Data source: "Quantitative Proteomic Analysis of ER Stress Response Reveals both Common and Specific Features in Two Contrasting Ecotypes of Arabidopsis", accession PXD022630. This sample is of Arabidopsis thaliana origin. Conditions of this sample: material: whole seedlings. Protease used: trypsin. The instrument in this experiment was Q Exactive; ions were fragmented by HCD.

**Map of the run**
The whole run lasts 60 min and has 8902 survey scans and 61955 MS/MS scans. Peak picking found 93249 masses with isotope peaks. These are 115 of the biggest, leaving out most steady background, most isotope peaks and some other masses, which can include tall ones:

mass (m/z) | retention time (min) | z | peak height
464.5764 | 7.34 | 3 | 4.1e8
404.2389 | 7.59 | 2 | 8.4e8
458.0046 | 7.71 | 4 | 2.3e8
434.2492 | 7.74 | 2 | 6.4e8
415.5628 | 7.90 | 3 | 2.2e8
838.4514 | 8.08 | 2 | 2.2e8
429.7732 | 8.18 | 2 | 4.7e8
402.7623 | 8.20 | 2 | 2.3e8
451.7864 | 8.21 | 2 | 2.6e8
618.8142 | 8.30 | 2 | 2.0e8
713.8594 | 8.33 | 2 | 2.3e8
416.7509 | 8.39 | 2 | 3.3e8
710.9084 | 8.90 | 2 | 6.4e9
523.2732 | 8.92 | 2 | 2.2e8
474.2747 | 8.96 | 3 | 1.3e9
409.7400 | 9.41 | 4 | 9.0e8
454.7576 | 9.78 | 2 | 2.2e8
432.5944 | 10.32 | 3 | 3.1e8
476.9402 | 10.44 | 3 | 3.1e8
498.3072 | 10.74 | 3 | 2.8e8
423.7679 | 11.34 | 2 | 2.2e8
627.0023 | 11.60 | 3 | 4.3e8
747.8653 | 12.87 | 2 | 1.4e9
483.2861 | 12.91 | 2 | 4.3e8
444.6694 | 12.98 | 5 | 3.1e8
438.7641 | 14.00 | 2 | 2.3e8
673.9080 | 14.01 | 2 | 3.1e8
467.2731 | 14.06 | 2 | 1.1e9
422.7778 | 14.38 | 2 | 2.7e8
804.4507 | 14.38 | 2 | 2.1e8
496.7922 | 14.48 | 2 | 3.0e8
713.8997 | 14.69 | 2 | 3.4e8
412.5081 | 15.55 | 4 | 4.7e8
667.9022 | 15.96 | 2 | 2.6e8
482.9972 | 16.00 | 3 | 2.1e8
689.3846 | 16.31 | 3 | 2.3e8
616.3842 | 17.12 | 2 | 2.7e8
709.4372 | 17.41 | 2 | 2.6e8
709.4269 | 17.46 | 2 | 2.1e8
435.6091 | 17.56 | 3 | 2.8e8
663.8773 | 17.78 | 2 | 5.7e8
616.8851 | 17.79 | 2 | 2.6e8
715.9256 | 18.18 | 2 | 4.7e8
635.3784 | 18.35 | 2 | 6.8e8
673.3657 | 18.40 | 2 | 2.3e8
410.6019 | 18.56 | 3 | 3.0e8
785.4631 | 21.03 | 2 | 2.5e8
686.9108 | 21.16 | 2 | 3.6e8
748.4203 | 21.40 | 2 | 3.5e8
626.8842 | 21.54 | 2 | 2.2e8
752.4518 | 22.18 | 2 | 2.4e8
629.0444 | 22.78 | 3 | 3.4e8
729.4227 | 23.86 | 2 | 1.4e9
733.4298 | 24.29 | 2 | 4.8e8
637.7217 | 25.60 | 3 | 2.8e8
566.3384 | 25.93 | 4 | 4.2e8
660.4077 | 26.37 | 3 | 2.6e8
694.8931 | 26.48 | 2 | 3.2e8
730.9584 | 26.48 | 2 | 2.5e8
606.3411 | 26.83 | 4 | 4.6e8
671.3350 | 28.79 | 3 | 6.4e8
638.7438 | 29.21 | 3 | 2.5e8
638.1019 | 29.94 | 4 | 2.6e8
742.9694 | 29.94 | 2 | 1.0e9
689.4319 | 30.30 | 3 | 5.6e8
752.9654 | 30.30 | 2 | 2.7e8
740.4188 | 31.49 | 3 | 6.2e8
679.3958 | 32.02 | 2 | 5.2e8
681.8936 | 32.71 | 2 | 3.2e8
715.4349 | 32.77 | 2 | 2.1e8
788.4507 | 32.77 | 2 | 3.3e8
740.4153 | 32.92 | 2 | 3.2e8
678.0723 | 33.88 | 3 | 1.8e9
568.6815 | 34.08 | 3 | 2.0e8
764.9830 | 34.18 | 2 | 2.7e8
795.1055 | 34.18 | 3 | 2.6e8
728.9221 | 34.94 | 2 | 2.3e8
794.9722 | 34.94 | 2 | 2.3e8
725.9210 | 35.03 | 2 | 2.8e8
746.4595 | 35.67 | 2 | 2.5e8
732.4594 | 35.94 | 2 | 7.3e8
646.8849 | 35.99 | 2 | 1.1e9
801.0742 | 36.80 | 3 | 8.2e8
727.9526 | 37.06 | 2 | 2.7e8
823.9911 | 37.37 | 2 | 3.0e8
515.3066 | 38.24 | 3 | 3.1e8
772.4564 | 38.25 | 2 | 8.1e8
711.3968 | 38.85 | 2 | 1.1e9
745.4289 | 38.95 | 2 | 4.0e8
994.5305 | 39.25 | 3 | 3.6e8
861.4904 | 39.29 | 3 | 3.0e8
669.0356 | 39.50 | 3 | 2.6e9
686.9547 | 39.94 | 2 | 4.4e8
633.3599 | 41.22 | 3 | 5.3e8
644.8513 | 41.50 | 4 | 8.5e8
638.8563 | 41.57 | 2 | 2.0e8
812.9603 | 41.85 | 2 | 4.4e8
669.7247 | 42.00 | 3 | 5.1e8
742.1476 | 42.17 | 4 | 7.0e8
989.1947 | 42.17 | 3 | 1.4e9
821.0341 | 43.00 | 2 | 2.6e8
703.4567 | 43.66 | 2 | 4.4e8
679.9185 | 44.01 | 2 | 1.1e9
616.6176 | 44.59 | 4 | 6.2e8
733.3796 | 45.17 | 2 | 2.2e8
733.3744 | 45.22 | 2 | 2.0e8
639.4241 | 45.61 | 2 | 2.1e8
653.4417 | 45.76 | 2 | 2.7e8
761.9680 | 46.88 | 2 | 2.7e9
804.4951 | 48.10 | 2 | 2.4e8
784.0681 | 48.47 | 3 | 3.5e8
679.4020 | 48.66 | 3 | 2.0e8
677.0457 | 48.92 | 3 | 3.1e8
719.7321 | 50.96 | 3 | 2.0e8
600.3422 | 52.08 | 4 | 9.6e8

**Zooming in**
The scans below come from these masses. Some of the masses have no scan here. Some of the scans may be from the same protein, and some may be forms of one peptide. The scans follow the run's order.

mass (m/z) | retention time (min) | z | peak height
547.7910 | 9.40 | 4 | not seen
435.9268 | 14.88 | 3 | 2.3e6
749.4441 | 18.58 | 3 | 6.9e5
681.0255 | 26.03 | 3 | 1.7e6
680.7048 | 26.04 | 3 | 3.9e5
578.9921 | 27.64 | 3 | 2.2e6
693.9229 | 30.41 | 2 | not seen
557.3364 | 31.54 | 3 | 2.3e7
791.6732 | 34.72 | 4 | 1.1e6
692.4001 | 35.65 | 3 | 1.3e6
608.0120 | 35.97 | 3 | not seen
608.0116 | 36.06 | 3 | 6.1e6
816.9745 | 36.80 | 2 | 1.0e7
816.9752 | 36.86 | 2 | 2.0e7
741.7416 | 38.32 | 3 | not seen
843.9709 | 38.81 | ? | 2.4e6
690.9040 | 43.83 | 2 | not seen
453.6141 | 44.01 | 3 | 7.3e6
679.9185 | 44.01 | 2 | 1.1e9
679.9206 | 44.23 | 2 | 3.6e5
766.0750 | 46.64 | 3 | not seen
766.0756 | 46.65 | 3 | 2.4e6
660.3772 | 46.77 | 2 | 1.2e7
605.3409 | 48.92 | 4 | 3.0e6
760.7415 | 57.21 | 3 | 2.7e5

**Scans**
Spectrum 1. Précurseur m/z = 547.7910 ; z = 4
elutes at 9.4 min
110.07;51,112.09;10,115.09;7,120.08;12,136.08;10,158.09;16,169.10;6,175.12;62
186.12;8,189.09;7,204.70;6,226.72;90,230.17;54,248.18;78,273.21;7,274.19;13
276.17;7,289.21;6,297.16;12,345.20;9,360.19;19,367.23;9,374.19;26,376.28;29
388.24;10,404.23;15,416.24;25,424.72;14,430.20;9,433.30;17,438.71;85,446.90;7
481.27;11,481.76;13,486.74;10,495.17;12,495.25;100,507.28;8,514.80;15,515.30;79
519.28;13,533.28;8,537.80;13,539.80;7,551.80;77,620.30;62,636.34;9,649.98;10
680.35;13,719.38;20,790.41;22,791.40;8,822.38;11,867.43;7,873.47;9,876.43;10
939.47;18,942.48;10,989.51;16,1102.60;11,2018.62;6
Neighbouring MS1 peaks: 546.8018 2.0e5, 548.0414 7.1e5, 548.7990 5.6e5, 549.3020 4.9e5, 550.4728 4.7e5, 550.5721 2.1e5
Peak labels: 495.25 -> b6^2+; 438.71 -> b5^2+; 551.80 -> b7^2+; 620.30 -> y5; 175.12 -> y1; 230.17 -> intact tag; 110.07 -> imm. H; 374.19 -> b4^2+; 790.41 -> y7; 719.38 -> y6; 360.19 -> y6^2+; 158.09 -> y1-17; 989.51 -> b6; 404.23 -> y3; 297.16 -> int. PAQ; 1102.60 -> b7; 112.09 -> imm. R-17; 486.74 -> b6-17^2+; 876.43 -> b5; 430.20 -> b5-17^2+; 276.17 -> y2; 169.10 -> int. PA
Likeliest peptide: [TMT6plex]-EHNHELLPAQAVSEQTR
Chance of being right: 0.99
Protein: Protein FAR-RED ELONGATED HYPOCOTYL 3 (FHY3, Q9LIE5)

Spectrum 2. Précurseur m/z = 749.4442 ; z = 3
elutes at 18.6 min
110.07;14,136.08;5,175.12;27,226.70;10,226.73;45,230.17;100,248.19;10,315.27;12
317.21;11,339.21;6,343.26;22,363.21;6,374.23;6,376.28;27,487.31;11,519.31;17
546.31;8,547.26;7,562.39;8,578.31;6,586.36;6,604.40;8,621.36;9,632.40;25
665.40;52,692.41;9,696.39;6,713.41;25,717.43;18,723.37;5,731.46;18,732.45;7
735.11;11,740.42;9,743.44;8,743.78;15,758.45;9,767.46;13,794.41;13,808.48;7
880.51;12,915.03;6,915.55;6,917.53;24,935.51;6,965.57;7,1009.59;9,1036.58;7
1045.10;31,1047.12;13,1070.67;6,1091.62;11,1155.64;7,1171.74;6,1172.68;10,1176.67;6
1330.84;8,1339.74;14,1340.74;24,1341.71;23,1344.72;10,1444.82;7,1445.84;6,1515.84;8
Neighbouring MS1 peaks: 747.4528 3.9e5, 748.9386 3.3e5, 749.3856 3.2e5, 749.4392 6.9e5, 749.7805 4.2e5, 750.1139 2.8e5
Peak labels: 230.17 -> intact tag; 665.40 -> y10^2+; 175.12 -> y1; 632.40 -> b4; 713.41 -> y6; 917.53 -> b7; 731.46 -> b5; 519.31 -> b3; 743.78 -> prec-17^3+; 767.46 -> b11^2+; 880.51 -> b13^2+; 487.31 -> y4; 317.21 -> b1; 621.36 -> y9-17^2+; 758.45 -> b11-18^2+; 743.44 -> prec-18^3+; 1515.84 -> y12; 604.40 -> a4; 1036.58 -> b16^2+; 965.57 -> y16^2+; 1444.82 -> y11; 1445.84 -> y11 iso1; 915.03 -> y15^2+; 696.39 -> y6-17; 374.23 -> y3; 1176.67 -> b10; 586.36 -> y8^2+; 1070.67 -> y7; 1171.74 -> y8
Likeliest peptide: [TMT6plex]-STTIVADASTK[TMT6plex]PEIQAR
Chance of being right: 0.99
Protein: Chaperonin 60 subunit alpha 2, chloroplastic (CPN60A2, Q56XV8)

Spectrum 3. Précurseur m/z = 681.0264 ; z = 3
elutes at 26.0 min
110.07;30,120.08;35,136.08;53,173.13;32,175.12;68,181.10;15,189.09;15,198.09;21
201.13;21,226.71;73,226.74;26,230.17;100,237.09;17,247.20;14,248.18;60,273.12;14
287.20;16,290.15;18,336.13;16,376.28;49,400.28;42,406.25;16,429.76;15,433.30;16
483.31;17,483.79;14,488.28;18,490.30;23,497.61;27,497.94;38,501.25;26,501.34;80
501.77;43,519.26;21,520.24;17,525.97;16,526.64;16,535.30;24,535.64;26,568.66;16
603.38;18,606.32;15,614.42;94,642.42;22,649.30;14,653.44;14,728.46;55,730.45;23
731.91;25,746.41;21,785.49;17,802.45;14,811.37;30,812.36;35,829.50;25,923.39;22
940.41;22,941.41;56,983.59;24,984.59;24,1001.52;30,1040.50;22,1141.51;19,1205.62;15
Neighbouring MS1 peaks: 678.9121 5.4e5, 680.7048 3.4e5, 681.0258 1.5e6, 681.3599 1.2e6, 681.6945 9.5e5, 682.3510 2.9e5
Peak labels: 230.17 -> intact tag; 614.42 -> b4; 501.34 -> b3; 175.12 -> y1; 941.41 -> y7; 728.46 -> b5; 136.08 -> imm. Y; 400.28 -> b2; 812.36 -> y6; 829.50 -> b6; 984.59 -> b8-17; 983.59 -> b8-18; 923.39 -> y7-18; 1040.50 -> y8; 1141.51 -> y9; 290.15 -> y2; 483.31 -> b3-18; 520.24 -> y4; 287.20 -> b1; 649.30 -> y5; 273.12 -> y2-17
Likeliest peptide: [TMT6plex]-GITINTATVEYETEN[Deamidated]R
Chance of being right: 0.99
Protein: Elongation factor Tu, chloroplastic (TUFA, P17745)

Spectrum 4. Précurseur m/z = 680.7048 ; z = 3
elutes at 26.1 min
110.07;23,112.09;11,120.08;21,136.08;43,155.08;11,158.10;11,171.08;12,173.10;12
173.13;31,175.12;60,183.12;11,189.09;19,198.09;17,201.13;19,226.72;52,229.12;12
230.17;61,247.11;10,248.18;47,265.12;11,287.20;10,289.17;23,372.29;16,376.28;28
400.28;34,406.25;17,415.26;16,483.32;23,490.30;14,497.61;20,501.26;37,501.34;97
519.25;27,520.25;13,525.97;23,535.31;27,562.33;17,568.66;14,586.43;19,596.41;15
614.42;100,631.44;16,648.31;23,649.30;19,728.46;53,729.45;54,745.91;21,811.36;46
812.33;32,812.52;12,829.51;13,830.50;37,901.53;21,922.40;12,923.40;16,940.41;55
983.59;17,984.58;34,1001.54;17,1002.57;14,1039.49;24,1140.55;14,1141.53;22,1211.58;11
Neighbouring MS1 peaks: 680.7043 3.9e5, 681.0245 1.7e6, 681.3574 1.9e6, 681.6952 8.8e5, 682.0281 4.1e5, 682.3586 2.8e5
Relative to scan 3, this peptide measures about 0.96 Da lighter. Recurring here: that scan's b1, b2, b4, b5, b6 and y1. Moved by the same mass: scan 3's y9 to 1140.55.
Peak labels: 614.42 -> b4; 230.17 -> intact tag; 175.12 -> y1; 940.41 -> y7; 728.46 -> b5; 136.08 -> imm. Y; 400.28 -> b2; 984.58 -> b8-17; 173.13 -> int. TV-28; 1039.49 -> y8; 289.17 -> y2; 648.31 -> y5; 483.32 -> b3-18; 586.43 -> a4; 201.13 -> int. TV; 983.59 -> b8-18; 372.29 -> a2; 923.40 -> y7-17; 596.41 -> b4-18; 1140.55 -> y9; 520.25 -> y8^2+; 829.51 -> b6; 173.10 -> int. TA; 229.12 -> int. VE; 922.40 -> y7-18; 158.10 -> y1-17; 1211.58 -> y10; 183.12 -> int. TV-18; 155.08 -> int. TA-18; 112.09 -> imm. R-17; 287.20 -> b1
Likeliest peptide: [TMT6plex]-GITINTATVEYETENR
Chance of being right: 0.90
Protein: Elongation factor Tu, chloroplastic (TUFA, P17745)

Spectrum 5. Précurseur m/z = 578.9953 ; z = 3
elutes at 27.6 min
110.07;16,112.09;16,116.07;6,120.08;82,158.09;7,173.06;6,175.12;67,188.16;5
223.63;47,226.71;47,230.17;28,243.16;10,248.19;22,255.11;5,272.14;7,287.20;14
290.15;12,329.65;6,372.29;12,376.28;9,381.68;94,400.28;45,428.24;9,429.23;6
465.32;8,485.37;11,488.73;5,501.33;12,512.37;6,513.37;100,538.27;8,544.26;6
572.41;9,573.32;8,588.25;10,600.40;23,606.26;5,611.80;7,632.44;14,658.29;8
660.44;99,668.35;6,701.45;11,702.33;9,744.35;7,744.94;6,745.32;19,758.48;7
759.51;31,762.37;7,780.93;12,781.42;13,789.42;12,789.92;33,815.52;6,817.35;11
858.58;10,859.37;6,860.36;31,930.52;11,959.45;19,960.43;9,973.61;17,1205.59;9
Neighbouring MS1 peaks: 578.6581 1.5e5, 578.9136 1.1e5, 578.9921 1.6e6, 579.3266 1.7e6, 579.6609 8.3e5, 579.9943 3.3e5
Peak labels: 513.37 -> b3; 660.44 -> b4; 381.68 -> y6^2+; 120.08 -> imm. F; 175.12 -> y1; 223.63 -> y3^2+; 400.28 -> b2; 860.36 -> y7-17; 759.51 -> b5; 230.17 -> intact tag; 973.61 -> b7; 112.09 -> imm. R-17; 287.20 -> b1; 632.44 -> a4; 781.42 -> b12^2+ iso1; 372.29 -> a2; 780.93 -> b12^2+; 290.15 -> y2; 485.37 -> a3; 858.58 -> b6; 428.24 -> y3-18; 538.27 -> y9^2+; 573.32 -> prec-17^3+; 658.29 -> y5-17; 611.80 -> y10^2+; 744.35 -> y6-18; 762.37 -> y6; 272.14 -> y2-18; 158.09 -> y1-17; 668.35 -> y11^2+; 544.26 -> y4-17; 329.65 -> y5-17^2+; 859.37 -> y7-18; 429.23 -> y3-17; 488.73 -> y8^2+
Likeliest peptide: [TMT6plex]-GLIFVVDSNDRDR
Chance of being right: 0.99
Protein: ADP-ribosylation factor 1 (ARF1, P36397) (or a close relative)

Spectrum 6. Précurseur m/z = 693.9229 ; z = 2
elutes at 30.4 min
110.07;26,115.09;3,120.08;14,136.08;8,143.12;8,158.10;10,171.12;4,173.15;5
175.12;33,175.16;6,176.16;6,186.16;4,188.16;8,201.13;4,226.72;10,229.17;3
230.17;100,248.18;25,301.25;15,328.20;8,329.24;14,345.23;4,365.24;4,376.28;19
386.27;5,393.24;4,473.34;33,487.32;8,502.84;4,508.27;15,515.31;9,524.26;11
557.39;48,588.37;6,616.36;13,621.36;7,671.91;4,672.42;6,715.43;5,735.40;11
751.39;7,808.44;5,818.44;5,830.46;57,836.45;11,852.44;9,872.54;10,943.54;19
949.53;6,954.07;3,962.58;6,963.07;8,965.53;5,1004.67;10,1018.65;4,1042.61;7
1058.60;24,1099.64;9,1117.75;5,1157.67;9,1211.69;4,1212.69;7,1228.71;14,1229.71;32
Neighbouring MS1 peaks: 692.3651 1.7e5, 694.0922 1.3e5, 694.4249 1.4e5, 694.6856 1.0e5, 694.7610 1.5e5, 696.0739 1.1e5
Peak labels: 230.17 -> intact tag; 830.46 -> b6; 557.39 -> y5; 175.12 -> y1; 1058.60 -> y10; 943.54 -> b7; 301.25 -> a1; 329.24 -> b1; 616.36 -> b4; 158.10 -> y1-17; 872.54 -> y8; 515.31 -> b3; 1099.64 -> b9; 487.32 -> a3; 328.20 -> y3-17; 1042.61 -> b8; 588.37 -> a4; 672.42 -> y6; 715.43 -> b5; 386.27 -> b2; 345.23 -> y3
Likeliest peptide: [TMT6plex]-VGETVDLVGLR
Chance of being right: 0.99
Protein: Elongation factor Tu, chloroplastic (TUFA, P17745)

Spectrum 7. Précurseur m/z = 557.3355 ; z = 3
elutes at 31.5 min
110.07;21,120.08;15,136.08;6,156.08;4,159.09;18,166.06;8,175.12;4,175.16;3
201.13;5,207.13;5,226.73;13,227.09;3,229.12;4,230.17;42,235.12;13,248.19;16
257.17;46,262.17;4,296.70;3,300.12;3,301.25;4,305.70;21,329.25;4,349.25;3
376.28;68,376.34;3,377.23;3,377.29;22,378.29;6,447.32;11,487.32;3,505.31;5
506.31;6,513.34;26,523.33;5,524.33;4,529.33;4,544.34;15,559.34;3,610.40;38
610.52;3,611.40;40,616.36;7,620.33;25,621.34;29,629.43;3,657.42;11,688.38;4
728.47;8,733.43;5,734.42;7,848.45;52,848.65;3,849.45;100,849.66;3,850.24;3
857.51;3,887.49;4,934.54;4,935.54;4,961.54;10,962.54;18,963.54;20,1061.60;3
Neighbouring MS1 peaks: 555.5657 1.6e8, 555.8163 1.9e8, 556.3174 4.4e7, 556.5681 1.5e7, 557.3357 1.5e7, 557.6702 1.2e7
Peak labels: 376.28 -> y1; 848.45 -> b5; 257.17 -> y2^2+; 230.17 -> intact tag; 610.40 -> y3; 513.34 -> y2; 620.33 -> b3; 377.29 -> y1 iso1; 110.07 -> imm. H; 305.70 -> y3^2+; 120.08 -> imm. F; 961.54 -> b6; 378.29 -> y1 iso2; 505.31 -> b2; 349.25 -> a1
Likeliest peptide: [TMT6plex]-FQDLDLVPHK[TMT6plex]
Chance of being right: 0.99
Protein: NADH dehydrogenase [ubiquinone] 1 alpha subcomplex subunit 9, mitochondrial (At2g20360, Q9SK66)

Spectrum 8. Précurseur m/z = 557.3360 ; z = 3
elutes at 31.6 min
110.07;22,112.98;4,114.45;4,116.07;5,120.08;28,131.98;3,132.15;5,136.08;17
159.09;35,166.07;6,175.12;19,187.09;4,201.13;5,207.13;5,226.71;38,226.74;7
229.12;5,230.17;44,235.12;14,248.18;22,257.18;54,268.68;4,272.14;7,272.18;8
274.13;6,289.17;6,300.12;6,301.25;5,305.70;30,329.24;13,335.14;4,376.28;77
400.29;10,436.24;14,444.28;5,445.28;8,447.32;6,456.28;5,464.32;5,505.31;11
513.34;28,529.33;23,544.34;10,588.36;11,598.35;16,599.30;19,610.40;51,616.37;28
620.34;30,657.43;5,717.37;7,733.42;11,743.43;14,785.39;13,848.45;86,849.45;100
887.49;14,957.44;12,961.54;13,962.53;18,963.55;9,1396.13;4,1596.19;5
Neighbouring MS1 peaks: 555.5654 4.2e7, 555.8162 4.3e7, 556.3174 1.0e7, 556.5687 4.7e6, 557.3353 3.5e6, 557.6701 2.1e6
The same precursor as scan 7 and at about the same time. The peaks in common include that scan's b3, b5, b6, y1, y2, y2^2+, y3 and y3^2+.
Peak labels: 848.45 -> b5; 376.28 -> y1; 257.18 -> y2^2+; 610.40 -> y3; 230.17 -> intact tag; 305.70 -> y3^2+; 620.34 -> b3; 513.34 -> y2; 120.08 -> imm. F; 110.07 -> imm. H; 961.54 -> b6; 505.31 -> b2; 733.42 -> b4
Likeliest peptide: [TMT6plex]-FQDLDLVPHK[TMT6plex]
Chance of being right: 0.99
Protein: NADH dehydrogenase [ubiquinone] 1 alpha subcomplex subunit 9, mitochondrial (At2g20360, Q9SK66)

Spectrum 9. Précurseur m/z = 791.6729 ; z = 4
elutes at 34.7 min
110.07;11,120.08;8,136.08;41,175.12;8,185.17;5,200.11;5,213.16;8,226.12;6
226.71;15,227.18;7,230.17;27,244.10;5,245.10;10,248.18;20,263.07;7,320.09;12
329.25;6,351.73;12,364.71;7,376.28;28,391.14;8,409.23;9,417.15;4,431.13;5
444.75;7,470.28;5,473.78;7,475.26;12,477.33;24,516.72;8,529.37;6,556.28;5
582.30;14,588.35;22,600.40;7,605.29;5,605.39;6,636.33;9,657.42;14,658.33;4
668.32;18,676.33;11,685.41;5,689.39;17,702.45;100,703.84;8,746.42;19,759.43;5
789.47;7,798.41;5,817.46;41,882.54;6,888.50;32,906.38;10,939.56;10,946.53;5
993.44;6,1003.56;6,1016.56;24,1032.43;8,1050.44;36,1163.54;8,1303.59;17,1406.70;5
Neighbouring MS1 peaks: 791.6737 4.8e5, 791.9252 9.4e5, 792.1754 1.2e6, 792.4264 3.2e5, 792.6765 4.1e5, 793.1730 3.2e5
Peak labels: 702.45 -> y4; 817.46 -> b6; 888.50 -> b7; 376.28 -> y1; 230.17 -> intact tag; 1016.56 -> b8; 477.33 -> y2; 588.35 -> b3; 746.42 -> b5; 689.39 -> b4; 320.09 -> int. M[Oxidation]DG; 351.73 -> y4^2+; 475.26 -> b2; 245.10 -> int. PM[Oxidation]; 939.56 -> y7-64; 213.16 -> int. LV; 391.14 -> int. QM[Oxidation]D; 263.07 -> int. M[Oxidation]D; 473.78 -> y6^2+; 227.18 -> int. IL; 789.47 -> a6; 605.39 -> y3; 226.12 -> int. PQ; 1003.56 -> y7; 882.54 -> y6-64; 185.17 -> int. LV-28; 200.11 -> int. AQ; 1406.70 -> b12; 946.53 -> y6; 244.10 -> int. DGA; 417.15 -> int. DGPM[Oxidation]
Likeliest peptide: [TMT6plex]-NMITGAAQM[Oxidation]DGAILVVSGADGPM[Oxidation]PQTK[TMT6plex]
Chance of being right: 0.99
Protein: Elongation factor Tu, chloroplastic (TUFA, P17745)

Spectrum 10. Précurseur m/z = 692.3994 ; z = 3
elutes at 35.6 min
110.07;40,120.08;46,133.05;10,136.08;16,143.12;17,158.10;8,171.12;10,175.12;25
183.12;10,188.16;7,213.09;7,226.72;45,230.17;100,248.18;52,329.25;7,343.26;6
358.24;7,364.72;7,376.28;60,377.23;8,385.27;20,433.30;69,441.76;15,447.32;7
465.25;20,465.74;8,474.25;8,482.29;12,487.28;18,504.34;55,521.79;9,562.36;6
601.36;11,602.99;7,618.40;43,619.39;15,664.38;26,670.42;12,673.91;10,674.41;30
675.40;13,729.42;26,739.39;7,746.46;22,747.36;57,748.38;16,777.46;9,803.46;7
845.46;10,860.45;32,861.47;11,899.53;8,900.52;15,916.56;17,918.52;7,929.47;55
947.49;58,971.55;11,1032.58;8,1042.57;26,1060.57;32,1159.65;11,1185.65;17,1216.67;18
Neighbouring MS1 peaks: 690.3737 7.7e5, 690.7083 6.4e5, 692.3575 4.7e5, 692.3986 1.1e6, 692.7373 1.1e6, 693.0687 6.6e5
Peak labels: 230.17 -> intact tag; 433.30 -> y2; 376.28 -> y1; 947.49 -> b6; 747.36 -> b4; 504.34 -> y3; 929.47 -> b6-18; 1060.57 -> b7; 860.45 -> b5; 1042.57 -> b7-18; 746.46 -> y5; 1216.67 -> b9; 487.28 -> b2; 916.56 -> y7; 143.12 -> int. GL-28; 601.36 -> y4-17; 861.47 -> b5 iso1; 1159.65 -> b8; 171.12 -> int. GL; 1032.58 -> a7; 899.53 -> y7-17; 358.24 -> b1
Likeliest peptide: [TMT6plex]-QEMELSLVGLQNAGK[TMT6plex]
Chance of being right: 0.99
Protein: ADP-ribosylation factor-like protein 8c (ARL8C, Q8W4C8)

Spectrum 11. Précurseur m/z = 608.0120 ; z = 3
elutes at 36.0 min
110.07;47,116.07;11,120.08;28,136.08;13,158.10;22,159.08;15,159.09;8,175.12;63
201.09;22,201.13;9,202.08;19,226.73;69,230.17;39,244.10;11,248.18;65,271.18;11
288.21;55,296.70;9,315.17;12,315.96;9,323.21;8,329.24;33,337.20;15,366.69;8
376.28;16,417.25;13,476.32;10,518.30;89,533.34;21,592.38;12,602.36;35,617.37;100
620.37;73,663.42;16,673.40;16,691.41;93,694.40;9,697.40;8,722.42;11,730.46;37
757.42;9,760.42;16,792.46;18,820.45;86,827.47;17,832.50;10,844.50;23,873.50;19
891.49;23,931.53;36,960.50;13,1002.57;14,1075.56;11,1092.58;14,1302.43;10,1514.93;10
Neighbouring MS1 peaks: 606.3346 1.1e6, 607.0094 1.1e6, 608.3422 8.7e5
Peak labels: 617.37 -> y5; 691.41 -> b5; 518.30 -> y4; 820.45 -> b6; 620.37 -> b4; 175.12 -> y1; 288.21 -> y2; 230.17 -> intact tag; 730.46 -> y6; 931.53 -> y8; 602.36 -> b4-18; 329.24 -> b1; 120.08 -> imm. F; 844.50 -> y7; 891.49 -> b7; 201.09 -> int. AE; 158.10 -> y1-17; 533.34 -> b3; 202.08 -> int. SN; 792.46 -> a6; 827.47 -> y7-17; 673.40 -> b5-18; 663.42 -> a5; 159.08 -> int. SA; 1002.57 -> y9; 1092.58 -> b9; 417.25 -> y3; 960.50 -> b8-18; 592.38 -> a4; 315.17 -> int. SNL; 271.18 -> y2-17; 476.32 -> b2; 201.13 -> int. VT
Likeliest peptide: [TMT6plex]-VFGSAEASNLVTELR
Chance of being right: 0.99
Protein: Aldehyde dehydrogenase family 3 member H1 (ALDH3H1, Q70DU8)

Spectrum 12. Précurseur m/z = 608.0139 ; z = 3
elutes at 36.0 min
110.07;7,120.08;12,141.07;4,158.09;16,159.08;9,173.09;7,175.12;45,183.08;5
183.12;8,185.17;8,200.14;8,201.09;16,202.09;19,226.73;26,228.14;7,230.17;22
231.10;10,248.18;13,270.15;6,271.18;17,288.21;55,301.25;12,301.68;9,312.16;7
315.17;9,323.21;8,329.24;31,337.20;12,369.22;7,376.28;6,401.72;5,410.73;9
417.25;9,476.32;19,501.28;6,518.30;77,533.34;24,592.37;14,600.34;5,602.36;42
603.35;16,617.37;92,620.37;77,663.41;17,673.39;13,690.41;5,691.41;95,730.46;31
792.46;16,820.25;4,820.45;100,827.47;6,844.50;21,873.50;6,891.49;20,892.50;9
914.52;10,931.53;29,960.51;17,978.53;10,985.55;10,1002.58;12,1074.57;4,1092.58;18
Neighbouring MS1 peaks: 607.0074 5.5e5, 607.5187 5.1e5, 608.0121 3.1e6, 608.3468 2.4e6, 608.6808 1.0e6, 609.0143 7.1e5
The same precursor as scan 11 and at about the same time. The peaks in common include that scan's y2, y3, y4, y5, y6, y7, y8 and y9.
Peak labels: 820.45 -> b6; 691.41 -> b5; 617.37 -> y5; 518.30 -> y4; 620.37 -> b4; 288.21 -> y2; 175.12 -> y1; 602.36 -> b4-18; 329.24 -> b1; 730.46 -> y6; 931.53 -> y8; 533.34 -> b3; 230.17 -> intact tag; 844.50 -> y7; 891.49 -> b7; 202.09 -> int. SN; 476.32 -> b2; 1092.58 -> b9; 960.51 -> b8-18; 663.41 -> a5; 271.18 -> y2-17; 792.46 -> a6; 603.35 -> b4-18 iso1; 158.09 -> y1-17; 201.09 -> int. AE; 592.37 -> a4; 673.39 -> b5-18; 1002.58 -> y9; 301.25 -> a1; 120.08 -> imm. F; 985.55 -> y9-17; 914.52 -> y8-17; 231.10 -> int. TE; 159.08 -> int. SA; 417.25 -> y3; 892.50 -> b7 iso1; 315.17 -> int. SNL; 200.14 -> int. NL-28; 173.09 -> int. AE-28; 228.14 -> int. NL; 501.28 -> y4-17; 827.47 -> y7-17; 600.34 -> y5-17; 183.08 -> int. AE-18; 141.07 -> int. SA-18
Likeliest peptide: [TMT6plex]-VFGSAEASNLVTELR
Chance of being right: 0.99
Protein: Aldehyde dehydrogenase family 3 member H1 (ALDH3H1, Q70DU8)

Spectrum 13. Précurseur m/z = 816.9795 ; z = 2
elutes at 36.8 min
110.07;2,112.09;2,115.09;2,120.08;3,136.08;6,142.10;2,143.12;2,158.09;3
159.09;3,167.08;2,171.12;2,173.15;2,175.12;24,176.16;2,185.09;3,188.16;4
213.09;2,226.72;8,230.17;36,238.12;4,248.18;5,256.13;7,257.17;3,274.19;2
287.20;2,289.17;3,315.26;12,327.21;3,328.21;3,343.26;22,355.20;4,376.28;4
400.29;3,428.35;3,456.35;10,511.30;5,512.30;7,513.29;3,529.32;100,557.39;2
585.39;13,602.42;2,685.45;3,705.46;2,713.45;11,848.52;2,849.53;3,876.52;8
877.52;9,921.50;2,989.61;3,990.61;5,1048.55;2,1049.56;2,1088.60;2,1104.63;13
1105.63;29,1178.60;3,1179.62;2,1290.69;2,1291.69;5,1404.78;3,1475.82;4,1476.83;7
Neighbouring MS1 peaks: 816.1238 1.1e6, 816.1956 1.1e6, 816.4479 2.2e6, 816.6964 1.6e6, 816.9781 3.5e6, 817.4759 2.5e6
Peak labels: 529.32 -> y5; 230.17 -> intact tag; 175.12 -> y1; 343.26 -> b1; 1104.63 -> b7; 585.39 -> b3; 315.26 -> a1; 713.45 -> b4; 456.35 -> b2; 876.52 -> b5; 256.13 -> int. PSA; 136.08 -> imm. Y; 511.30 -> y5-18; 238.12 -> int. PSA-18; 355.20 -> int. PSAV; 989.61 -> b6; 158.09 -> y1-17; 328.21 -> y3-17; 185.09 -> int. PS; 685.45 -> a4; 428.35 -> a2; 257.17 -> y2-17; 167.08 -> int. PS-18; 848.52 -> a5; 274.19 -> y2; 213.09 -> int. DP; 143.12 -> int. AV-28; 1290.69 -> y11; 112.09 -> imm. R-17; 171.12 -> int. AV
Likeliest peptide: [TMT6plex]-LLEQYLDPSAVR
Chance of being right: 0.99
Protein: Aldehyde dehydrogenase family 3 member H1 (ALDH3H1, Q70DU8)

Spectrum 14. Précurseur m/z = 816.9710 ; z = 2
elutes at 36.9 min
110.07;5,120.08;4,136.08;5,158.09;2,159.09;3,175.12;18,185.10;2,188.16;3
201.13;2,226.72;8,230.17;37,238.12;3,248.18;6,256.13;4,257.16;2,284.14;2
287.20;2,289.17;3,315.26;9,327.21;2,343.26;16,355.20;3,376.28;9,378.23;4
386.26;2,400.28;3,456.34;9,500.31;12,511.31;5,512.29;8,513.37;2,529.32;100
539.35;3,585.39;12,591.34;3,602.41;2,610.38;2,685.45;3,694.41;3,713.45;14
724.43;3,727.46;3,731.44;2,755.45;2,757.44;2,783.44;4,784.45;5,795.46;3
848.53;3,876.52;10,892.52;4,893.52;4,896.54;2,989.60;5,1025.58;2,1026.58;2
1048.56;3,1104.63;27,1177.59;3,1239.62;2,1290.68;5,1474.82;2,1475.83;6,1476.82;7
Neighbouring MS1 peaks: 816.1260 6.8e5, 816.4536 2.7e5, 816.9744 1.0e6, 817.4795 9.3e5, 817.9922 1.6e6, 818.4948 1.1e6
The same precursor as scan 13 and at about the same time. Recurring here: that scan's b3, b4, b5, b6, b7, y1, y5 and y11.
Peak labels: 529.32 -> y5; 230.17 -> intact tag; 1104.63 -> b7; 175.12 -> y1; 343.26 -> b1; 713.45 -> b4; 585.39 -> b3; 876.52 -> b5; 456.34 -> b2; 315.26 -> a1; 512.29 -> y5-17; 1290.68 -> y11; 136.08 -> imm. Y; 989.60 -> b6; 511.31 -> y5-18; 256.13 -> int. PSA; 355.20 -> int. PSAV; 1048.56 -> y9; 848.53 -> a5; 1177.59 -> y10; 685.45 -> a4; 238.12 -> int. PSA-18; 158.09 -> y1-17; 257.16 -> y2-17; 757.44 -> y7; 185.10 -> int. PS
Likeliest peptide: [TMT6plex]-LLEQYLDPSAVR
Chance of being right: 0.99
Protein: Aldehyde dehydrogenase family 3 member H1 (ALDH3H1, Q70DU8)
Looks chimeric with: [TMT6plex]-GVNPWIEVDGGVTPANAYK[TMT6plex], 3+, precursor 815.78. Ions: 376.28 -> y1; 386.26 -> b2; 500.31 -> b3; 539.35 -> y2; 610.38 -> y3; 724.43 -> y4; 783.44 -> b5; 795.46 -> y5; 892.52 -> y6; 896.54 -> b6; 1025.58 -> b7

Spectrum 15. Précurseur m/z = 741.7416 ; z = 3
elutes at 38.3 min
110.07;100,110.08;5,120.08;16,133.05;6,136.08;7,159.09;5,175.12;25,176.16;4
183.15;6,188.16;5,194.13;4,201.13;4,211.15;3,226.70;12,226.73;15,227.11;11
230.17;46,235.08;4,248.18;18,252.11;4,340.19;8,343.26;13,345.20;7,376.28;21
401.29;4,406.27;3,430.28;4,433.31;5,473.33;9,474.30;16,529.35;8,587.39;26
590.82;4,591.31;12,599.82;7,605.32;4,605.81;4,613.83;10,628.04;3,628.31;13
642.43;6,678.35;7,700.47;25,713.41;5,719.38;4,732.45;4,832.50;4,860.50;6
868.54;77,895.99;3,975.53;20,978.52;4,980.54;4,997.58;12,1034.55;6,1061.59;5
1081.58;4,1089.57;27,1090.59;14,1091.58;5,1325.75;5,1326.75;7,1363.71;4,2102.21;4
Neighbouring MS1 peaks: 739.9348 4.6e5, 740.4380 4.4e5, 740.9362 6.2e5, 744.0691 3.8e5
Peak labels: 110.07 -> imm. H; 868.54 -> y8; 230.17 -> intact tag; 1089.57 -> b7; 587.39 -> b3; 700.47 -> b4; 175.12 -> y1; 975.53 -> b6; 474.30 -> b2; 343.26 -> b1; 997.58 -> y9; 227.11 -> int. EP; 613.83 -> b8^2+; 340.19 -> int. PEI; 529.35 -> y5; 678.35 -> b9^2+; 133.05 -> imm. C(cam); 642.43 -> y6; 860.50 -> b5; 1061.59 -> a7; 605.32 -> b8-17^2+; 430.28 -> y4; 605.81 -> b8-17^2+ iso1; 1363.71 -> y12; 832.50 -> a5; 252.11 -> int. NH
Likeliest peptide: [TMT6plex]-LMIIC[Carbamidomethyl]DNHEPEIVAALR
Chance of being right: 0.99
Protein: Aldehyde dehydrogenase family 3 member H1 (ALDH3H1, Q70DU8)

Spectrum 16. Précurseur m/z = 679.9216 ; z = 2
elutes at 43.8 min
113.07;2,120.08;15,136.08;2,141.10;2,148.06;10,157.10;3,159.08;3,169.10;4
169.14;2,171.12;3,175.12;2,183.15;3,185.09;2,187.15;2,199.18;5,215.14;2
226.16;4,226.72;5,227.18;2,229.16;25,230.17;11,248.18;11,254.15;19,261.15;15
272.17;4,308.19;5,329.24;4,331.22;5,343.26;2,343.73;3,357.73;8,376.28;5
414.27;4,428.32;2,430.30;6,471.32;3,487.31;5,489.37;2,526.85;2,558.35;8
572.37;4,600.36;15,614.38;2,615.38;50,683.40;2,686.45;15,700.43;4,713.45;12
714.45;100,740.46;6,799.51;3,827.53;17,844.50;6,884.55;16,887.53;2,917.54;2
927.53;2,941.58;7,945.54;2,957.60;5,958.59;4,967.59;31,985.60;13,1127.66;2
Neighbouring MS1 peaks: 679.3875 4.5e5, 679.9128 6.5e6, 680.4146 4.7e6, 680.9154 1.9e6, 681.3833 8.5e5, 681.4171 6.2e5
Peak labels: 714.45 -> b6; 615.38 -> b5; 967.59 -> b9-18; 254.15 -> int. IGT-18; 827.53 -> b7; 884.55 -> b8; 686.45 -> a6; 261.15 -> y2; 985.60 -> b9; 230.17 -> intact tag; 148.06 -> y1; 558.35 -> b4; 331.22 -> b1; 957.60 -> a9; 199.18 -> int. IL-28; 487.31 -> b3; 272.17 -> int. IGT; 159.08 -> int. GT; 171.12 -> int. IG; 157.10 -> int. VG; 227.18 -> int. IL; 187.15 -> int. TI-28; 215.14 -> int. TI
Likeliest peptide: [TMT6plex]-TVGAGVIGTILE
Chance of being right: 0.99
Protein: Elongation factor Tu, chloroplastic (TUFA, P17745)

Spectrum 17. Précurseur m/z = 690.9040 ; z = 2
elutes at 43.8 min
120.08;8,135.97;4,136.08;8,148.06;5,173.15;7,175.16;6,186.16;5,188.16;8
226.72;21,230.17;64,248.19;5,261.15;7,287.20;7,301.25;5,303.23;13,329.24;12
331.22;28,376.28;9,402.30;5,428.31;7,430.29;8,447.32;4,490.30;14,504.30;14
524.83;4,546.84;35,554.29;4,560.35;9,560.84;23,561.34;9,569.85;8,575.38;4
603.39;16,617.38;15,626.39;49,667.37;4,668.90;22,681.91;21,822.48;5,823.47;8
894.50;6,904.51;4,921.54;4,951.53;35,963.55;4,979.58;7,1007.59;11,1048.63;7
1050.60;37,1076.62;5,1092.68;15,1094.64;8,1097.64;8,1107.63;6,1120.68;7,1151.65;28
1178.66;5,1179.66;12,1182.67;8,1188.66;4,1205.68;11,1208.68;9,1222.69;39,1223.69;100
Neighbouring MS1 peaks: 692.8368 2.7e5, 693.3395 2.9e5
Peak labels: -
Likeliest peptide: unidentified

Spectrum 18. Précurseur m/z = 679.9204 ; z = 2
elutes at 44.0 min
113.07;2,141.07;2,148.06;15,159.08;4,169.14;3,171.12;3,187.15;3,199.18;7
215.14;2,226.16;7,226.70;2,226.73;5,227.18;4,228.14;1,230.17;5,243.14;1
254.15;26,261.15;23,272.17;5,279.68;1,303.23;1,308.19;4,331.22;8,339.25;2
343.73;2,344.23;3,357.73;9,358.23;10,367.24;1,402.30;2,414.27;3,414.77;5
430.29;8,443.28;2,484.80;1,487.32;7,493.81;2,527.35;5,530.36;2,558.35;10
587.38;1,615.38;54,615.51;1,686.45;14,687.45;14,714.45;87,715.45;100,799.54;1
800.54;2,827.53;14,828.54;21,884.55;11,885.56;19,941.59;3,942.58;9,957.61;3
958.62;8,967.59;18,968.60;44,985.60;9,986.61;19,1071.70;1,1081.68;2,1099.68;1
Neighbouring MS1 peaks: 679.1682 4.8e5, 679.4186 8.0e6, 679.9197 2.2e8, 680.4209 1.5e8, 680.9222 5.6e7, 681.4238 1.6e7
Same precursor as scan 16 and at about the same time. Recurring here: scan 16's b4, b5, b6, b7, b8, b9, y1 and y2.
Peak labels: 714.45 -> b6; 615.38 -> b5; 254.15 -> int. IGT-18; 261.15 -> y2; 967.59 -> b9-18; 148.06 -> y1; 827.53 -> b7; 686.45 -> a6; 884.55 -> b8; 558.35 -> b4; 985.60 -> b9; 430.29 -> b2; 331.22 -> b1; 199.18 -> int. IL-28; 487.32 -> b3; 230.17 -> intact tag; 272.17 -> int. IGT; 159.08 -> int. GT; 227.18 -> int. IL; 171.12 -> int. IG; 187.15 -> int. TI-28; 957.61 -> a9; 530.36 -> a4; 215.14 -> int. TI; 141.07 -> int. GT-18; 402.30 -> a2; 228.14 -> int. VGA; 587.38 -> a5; 303.23 -> a1; 243.14 -> y2-18; 799.54 -> a7
Likeliest peptide: [TMT6plex]-TVGAGVIGTILE
Chance of being right: 0.99
Protein: Elongation factor Tu, chloroplastic (TUFA, P17745)

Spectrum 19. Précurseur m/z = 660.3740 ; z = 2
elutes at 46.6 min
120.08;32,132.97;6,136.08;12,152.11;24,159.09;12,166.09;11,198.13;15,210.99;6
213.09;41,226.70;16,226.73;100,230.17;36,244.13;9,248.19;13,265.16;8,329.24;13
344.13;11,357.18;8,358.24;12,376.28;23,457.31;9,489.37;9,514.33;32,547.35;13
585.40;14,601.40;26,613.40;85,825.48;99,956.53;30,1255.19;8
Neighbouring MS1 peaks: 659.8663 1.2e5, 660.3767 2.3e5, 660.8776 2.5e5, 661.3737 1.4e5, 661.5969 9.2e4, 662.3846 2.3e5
Peak labels: 825.48 -> b6; 613.40 -> b4; 213.09 -> int. PD; 230.17 -> intact tag; 514.33 -> b3; 120.08 -> imm. F; 956.53 -> b7; 585.40 -> a4; 358.24 -> b1; 344.13 -> int. PDM; 166.09 -> y1; 457.31 -> b2; 265.16 -> y2
Likeliest peptide: [TMT6plex]-QVGVPDMVVF
Chance of being right: 0.99
Protein: Elongation factor Tu, chloroplastic (TUFA, P17745)

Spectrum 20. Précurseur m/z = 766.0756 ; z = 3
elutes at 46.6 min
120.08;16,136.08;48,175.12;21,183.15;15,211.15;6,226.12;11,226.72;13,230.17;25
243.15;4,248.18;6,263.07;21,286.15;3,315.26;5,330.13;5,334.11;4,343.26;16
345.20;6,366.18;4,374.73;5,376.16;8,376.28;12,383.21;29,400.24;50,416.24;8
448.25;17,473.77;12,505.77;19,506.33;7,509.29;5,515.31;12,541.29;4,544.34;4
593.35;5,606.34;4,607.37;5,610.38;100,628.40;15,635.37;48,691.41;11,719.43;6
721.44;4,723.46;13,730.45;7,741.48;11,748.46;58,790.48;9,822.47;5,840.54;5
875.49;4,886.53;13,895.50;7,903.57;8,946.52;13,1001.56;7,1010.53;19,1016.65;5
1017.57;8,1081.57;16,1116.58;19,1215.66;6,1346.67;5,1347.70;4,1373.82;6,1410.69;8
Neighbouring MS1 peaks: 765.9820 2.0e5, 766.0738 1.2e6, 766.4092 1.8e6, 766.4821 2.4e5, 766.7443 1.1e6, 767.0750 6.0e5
Peak labels: 610.38 -> y5; 748.46 -> b4; 400.24 -> y3; 635.37 -> b3; 136.08 -> imm. Y; 383.21 -> y3-17; 230.17 -> intact tag; 175.12 -> y1; 263.07 -> int. M[Oxidation]D; 1010.53 -> b6; 1116.58 -> y9; 1081.57 -> b7; 343.26 -> b1; 183.15 -> int. IP-28; 886.53 -> y7; 946.52 -> b6-64; 723.46 -> y6; 226.12 -> int. PQ; 1410.69 -> b10; 376.16 -> int. LM[Oxidation]D; 1017.57 -> b7-64; 730.45 -> b4-18; 1001.56 -> y8; 895.50 -> b5; 506.33 -> b2; 211.15 -> int. IP; 1215.66 -> y10; 315.26 -> a1; 330.13 -> int. VDD; 593.35 -> y5-17; 607.37 -> a3; 334.11 -> int. M[Oxidation]DA; 286.15 -> y2-17
Likeliest peptide: [TMT6plex]-IYELM[Oxidation]DAVDDYIPIPQR
Chance of being right: 0.99
Protein: Elongation factor Tu, chloroplastic (TUFA, P17745)

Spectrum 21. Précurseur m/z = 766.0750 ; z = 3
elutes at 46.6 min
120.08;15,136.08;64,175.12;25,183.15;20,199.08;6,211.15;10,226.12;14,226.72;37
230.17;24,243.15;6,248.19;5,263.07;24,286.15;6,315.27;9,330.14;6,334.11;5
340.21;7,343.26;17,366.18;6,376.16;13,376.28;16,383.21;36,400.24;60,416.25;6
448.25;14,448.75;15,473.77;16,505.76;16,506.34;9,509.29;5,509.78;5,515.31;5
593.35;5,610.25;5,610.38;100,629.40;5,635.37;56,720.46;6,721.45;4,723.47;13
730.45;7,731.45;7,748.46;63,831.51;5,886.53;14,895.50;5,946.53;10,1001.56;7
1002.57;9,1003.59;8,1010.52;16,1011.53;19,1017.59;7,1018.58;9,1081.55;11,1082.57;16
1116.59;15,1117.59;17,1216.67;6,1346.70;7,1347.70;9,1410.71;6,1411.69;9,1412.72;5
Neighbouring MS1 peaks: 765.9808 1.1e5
The same precursor as scan 20 and at about the same time. Shared peaks include scan 20's b10, y1, y3, y5, y6, y7, y8 and y9.
Peak labels: 610.38 -> y5; 136.08 -> imm. Y; 748.46 -> b4; 400.24 -> y3; 635.37 -> b3; 383.21 -> y3-17; 175.12 -> y1; 263.07 -> int. M[Oxidation]D; 230.17 -> intact tag; 183.15 -> int. IP-28; 1011.53 -> b6 iso1; 1117.59 -> y9 iso1; 343.26 -> b1; 1010.52 -> b6; 1116.59 -> y9; 886.53 -> y7; 226.12 -> int. PQ; 723.47 -> y6; 376.16 -> int. LM[Oxidation]D; 1081.55 -> b7; 946.53 -> b6-64; 211.15 -> int. IP; 1347.70 -> b10-64 iso1; 1411.69 -> b10 iso1; 315.27 -> a1; 1001.56 -> y8; 730.45 -> b4-18; 1346.70 -> b10-64; 330.14 -> int. VDD; 720.46 -> a4; 1410.71 -> b10; 286.15 -> y2-17; 593.35 -> y5-17; 1412.72 -> b10 iso2; 895.50 -> b5; 831.51 -> b5-64; 334.11 -> int. M[Oxidation]DA; 721.45 -> a4 iso1
Likeliest peptide: [TMT6plex]-IYELM[Oxidation]DAVDDYIPIPQR
Chance of being right: 0.99
Protein: Elongation factor Tu, chloroplastic (TUFA, P17745)

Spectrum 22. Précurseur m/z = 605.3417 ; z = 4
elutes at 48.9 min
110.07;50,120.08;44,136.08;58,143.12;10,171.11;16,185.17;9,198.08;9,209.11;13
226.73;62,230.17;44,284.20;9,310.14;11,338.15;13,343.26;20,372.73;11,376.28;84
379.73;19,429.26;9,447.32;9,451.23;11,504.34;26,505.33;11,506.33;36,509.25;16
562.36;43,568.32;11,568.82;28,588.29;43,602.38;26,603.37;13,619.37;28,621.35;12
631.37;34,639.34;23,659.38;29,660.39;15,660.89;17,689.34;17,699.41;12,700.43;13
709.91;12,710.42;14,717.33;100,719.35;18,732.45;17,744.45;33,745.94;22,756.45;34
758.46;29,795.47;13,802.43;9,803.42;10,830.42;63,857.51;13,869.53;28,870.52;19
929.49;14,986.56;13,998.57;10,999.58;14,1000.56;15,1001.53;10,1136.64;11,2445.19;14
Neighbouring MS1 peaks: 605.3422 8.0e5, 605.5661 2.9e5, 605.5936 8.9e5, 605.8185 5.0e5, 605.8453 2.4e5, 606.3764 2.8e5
Peak labels: 717.33 -> b4; 376.28 -> y1; 830.42 -> b5; 110.07 -> imm. H; 230.17 -> intact tag; 562.36 -> y2; 588.29 -> b3; 756.45 -> y4; 869.53 -> y5; 660.89 -> y9^2+ iso1; 689.34 -> a4; 660.39 -> y9^2+; 929.49 -> b6; 710.42 -> y10^2+ iso1; 338.15 -> int. AHE; 699.41 -> y3; 709.91 -> y10^2+; 451.23 -> int. IAHE; 568.32 -> y7^2+; 998.57 -> y6; 284.20 -> int. IVA; 802.43 -> a5
Likeliest peptide: [TMT6plex]-NEDEIVAVIAHELGHWK[TMT6plex]
Chance of being right: 0.99
Protein: CAAX prenyl protease 1 homolog (FACE1, Q8RX88)

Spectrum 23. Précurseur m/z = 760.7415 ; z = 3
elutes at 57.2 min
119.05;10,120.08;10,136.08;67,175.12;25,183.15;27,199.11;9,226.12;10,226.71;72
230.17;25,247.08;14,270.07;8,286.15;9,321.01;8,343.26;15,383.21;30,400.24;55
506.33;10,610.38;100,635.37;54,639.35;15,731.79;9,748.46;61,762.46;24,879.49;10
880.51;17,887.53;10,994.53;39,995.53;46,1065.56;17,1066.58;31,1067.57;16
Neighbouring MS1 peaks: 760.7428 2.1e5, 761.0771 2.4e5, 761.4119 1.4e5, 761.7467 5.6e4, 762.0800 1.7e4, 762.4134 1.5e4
Against scan 21, this peptide measures about 16.00 Da lighter. Shared peaks include that scan's b1, b3, b4, y1, y3 and y5. Moved by the same mass: scan 21's b6 to 994.53, b7 to 1065.56.
Peak labels: 610.38 -> y5; 136.08 -> imm. Y; 748.46 -> b4; 400.24 -> y3; 635.37 -> b3; 995.53 -> b6 iso1; 994.53 -> b6; 383.21 -> y3-17; 175.12 -> y1; 230.17 -> intact tag; 1065.56 -> b7; 343.26 -> b1; 247.08 -> int. MD; 506.33 -> b2; 226.12 -> int. PQ
Likeliest peptide: [TMT6plex]-IYELMDAVDDYIPIPQR
Chance of being right: 0.99
Protein: Elongation factor Tu, chloroplastic (TUFA, P17745)

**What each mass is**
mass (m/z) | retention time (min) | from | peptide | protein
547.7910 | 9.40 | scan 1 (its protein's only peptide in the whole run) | [TMT6plex]-EHNHELLPAQAVSEQTR | FHY3 (rests on one peptide)
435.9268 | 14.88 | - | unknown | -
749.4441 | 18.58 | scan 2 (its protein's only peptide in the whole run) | [TMT6plex]-STTIVADASTK[TMT6plex]PEIQAR | CPN60A2 (rests on one peptide)
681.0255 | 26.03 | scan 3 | [TMT6plex]-GITINTATVEYETEN[Deamidated]R | TUFA
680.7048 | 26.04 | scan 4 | [TMT6plex]-GITINTATVEYETENR | TUFA
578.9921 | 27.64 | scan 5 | [TMT6plex]-GLIFVVDSNDRDR | ARF1 (or a close relative)
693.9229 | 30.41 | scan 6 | [TMT6plex]-VGETVDLVGLR | TUFA
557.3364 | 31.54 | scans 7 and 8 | [TMT6plex]-FQDLDLVPHK[TMT6plex] | At2g20360
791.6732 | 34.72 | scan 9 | [TMT6plex]-NMITGAAQM[Oxidation]DGAILVVSGADGPM[Oxidation]PQTK[TMT6plex] | TUFA
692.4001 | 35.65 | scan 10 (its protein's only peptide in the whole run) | [TMT6plex]-QEMELSLVGLQNAGK[TMT6plex] | ARL8C (rests on one peptide)
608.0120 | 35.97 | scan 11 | [TMT6plex]-VFGSAEASNLVTELR | ALDH3H1
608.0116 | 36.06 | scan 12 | [TMT6plex]-VFGSAEASNLVTELR | ALDH3H1
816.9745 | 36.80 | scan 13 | [TMT6plex]-LLEQYLDPSAVR | ALDH3H1
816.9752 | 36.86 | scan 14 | [TMT6plex]-LLEQYLDPSAVR | ALDH3H1
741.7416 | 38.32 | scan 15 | [TMT6plex]-LMIIC[Carbamidomethyl]DNHEPEIVAALR | ALDH3H1
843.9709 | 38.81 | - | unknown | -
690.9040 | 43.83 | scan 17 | unknown | -
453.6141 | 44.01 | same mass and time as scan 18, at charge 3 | [TMT6plex]-TVGAGVIGTILE | TUFA
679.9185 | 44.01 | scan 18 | [TMT6plex]-TVGAGVIGTILE | TUFA
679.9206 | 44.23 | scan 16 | [TMT6plex]-TVGAGVIGTILE | TUFA
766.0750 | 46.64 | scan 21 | [TMT6plex]-IYELM[Oxidation]DAVDDYIPIPQR | TUFA
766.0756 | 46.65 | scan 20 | [TMT6plex]-IYELM[Oxidation]DAVDDYIPIPQR | TUFA
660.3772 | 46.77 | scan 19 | [TMT6plex]-QVGVPDMVVF | TUFA
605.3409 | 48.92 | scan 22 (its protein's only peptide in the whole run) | [TMT6plex]-NEDEIVAVIAHELGHWK[TMT6plex] | FACE1 (rests on one peptide)
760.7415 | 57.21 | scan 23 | [TMT6plex]-IYELMDAVDDYIPIPQR | TUFA

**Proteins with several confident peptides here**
- Scans 3, 4, 6, 9, 16, 18, 19, 20, 21 and 23: 6 peptides of Elongation factor Tu, chloroplastic (TUFA, P17745). These scans cover residues 127-142, 158-184, 192-201, 266-282, 316-326 and 465-476 of its 476 residues.
- Scans 11, 12, 13, 14 and 15: 3 peptides of Aldehyde dehydrogenase family 3 member H1 (ALDH3H1, Q70DU8). These scans cover residues 6-20, 41-57 and 161-172 of its 484 residues.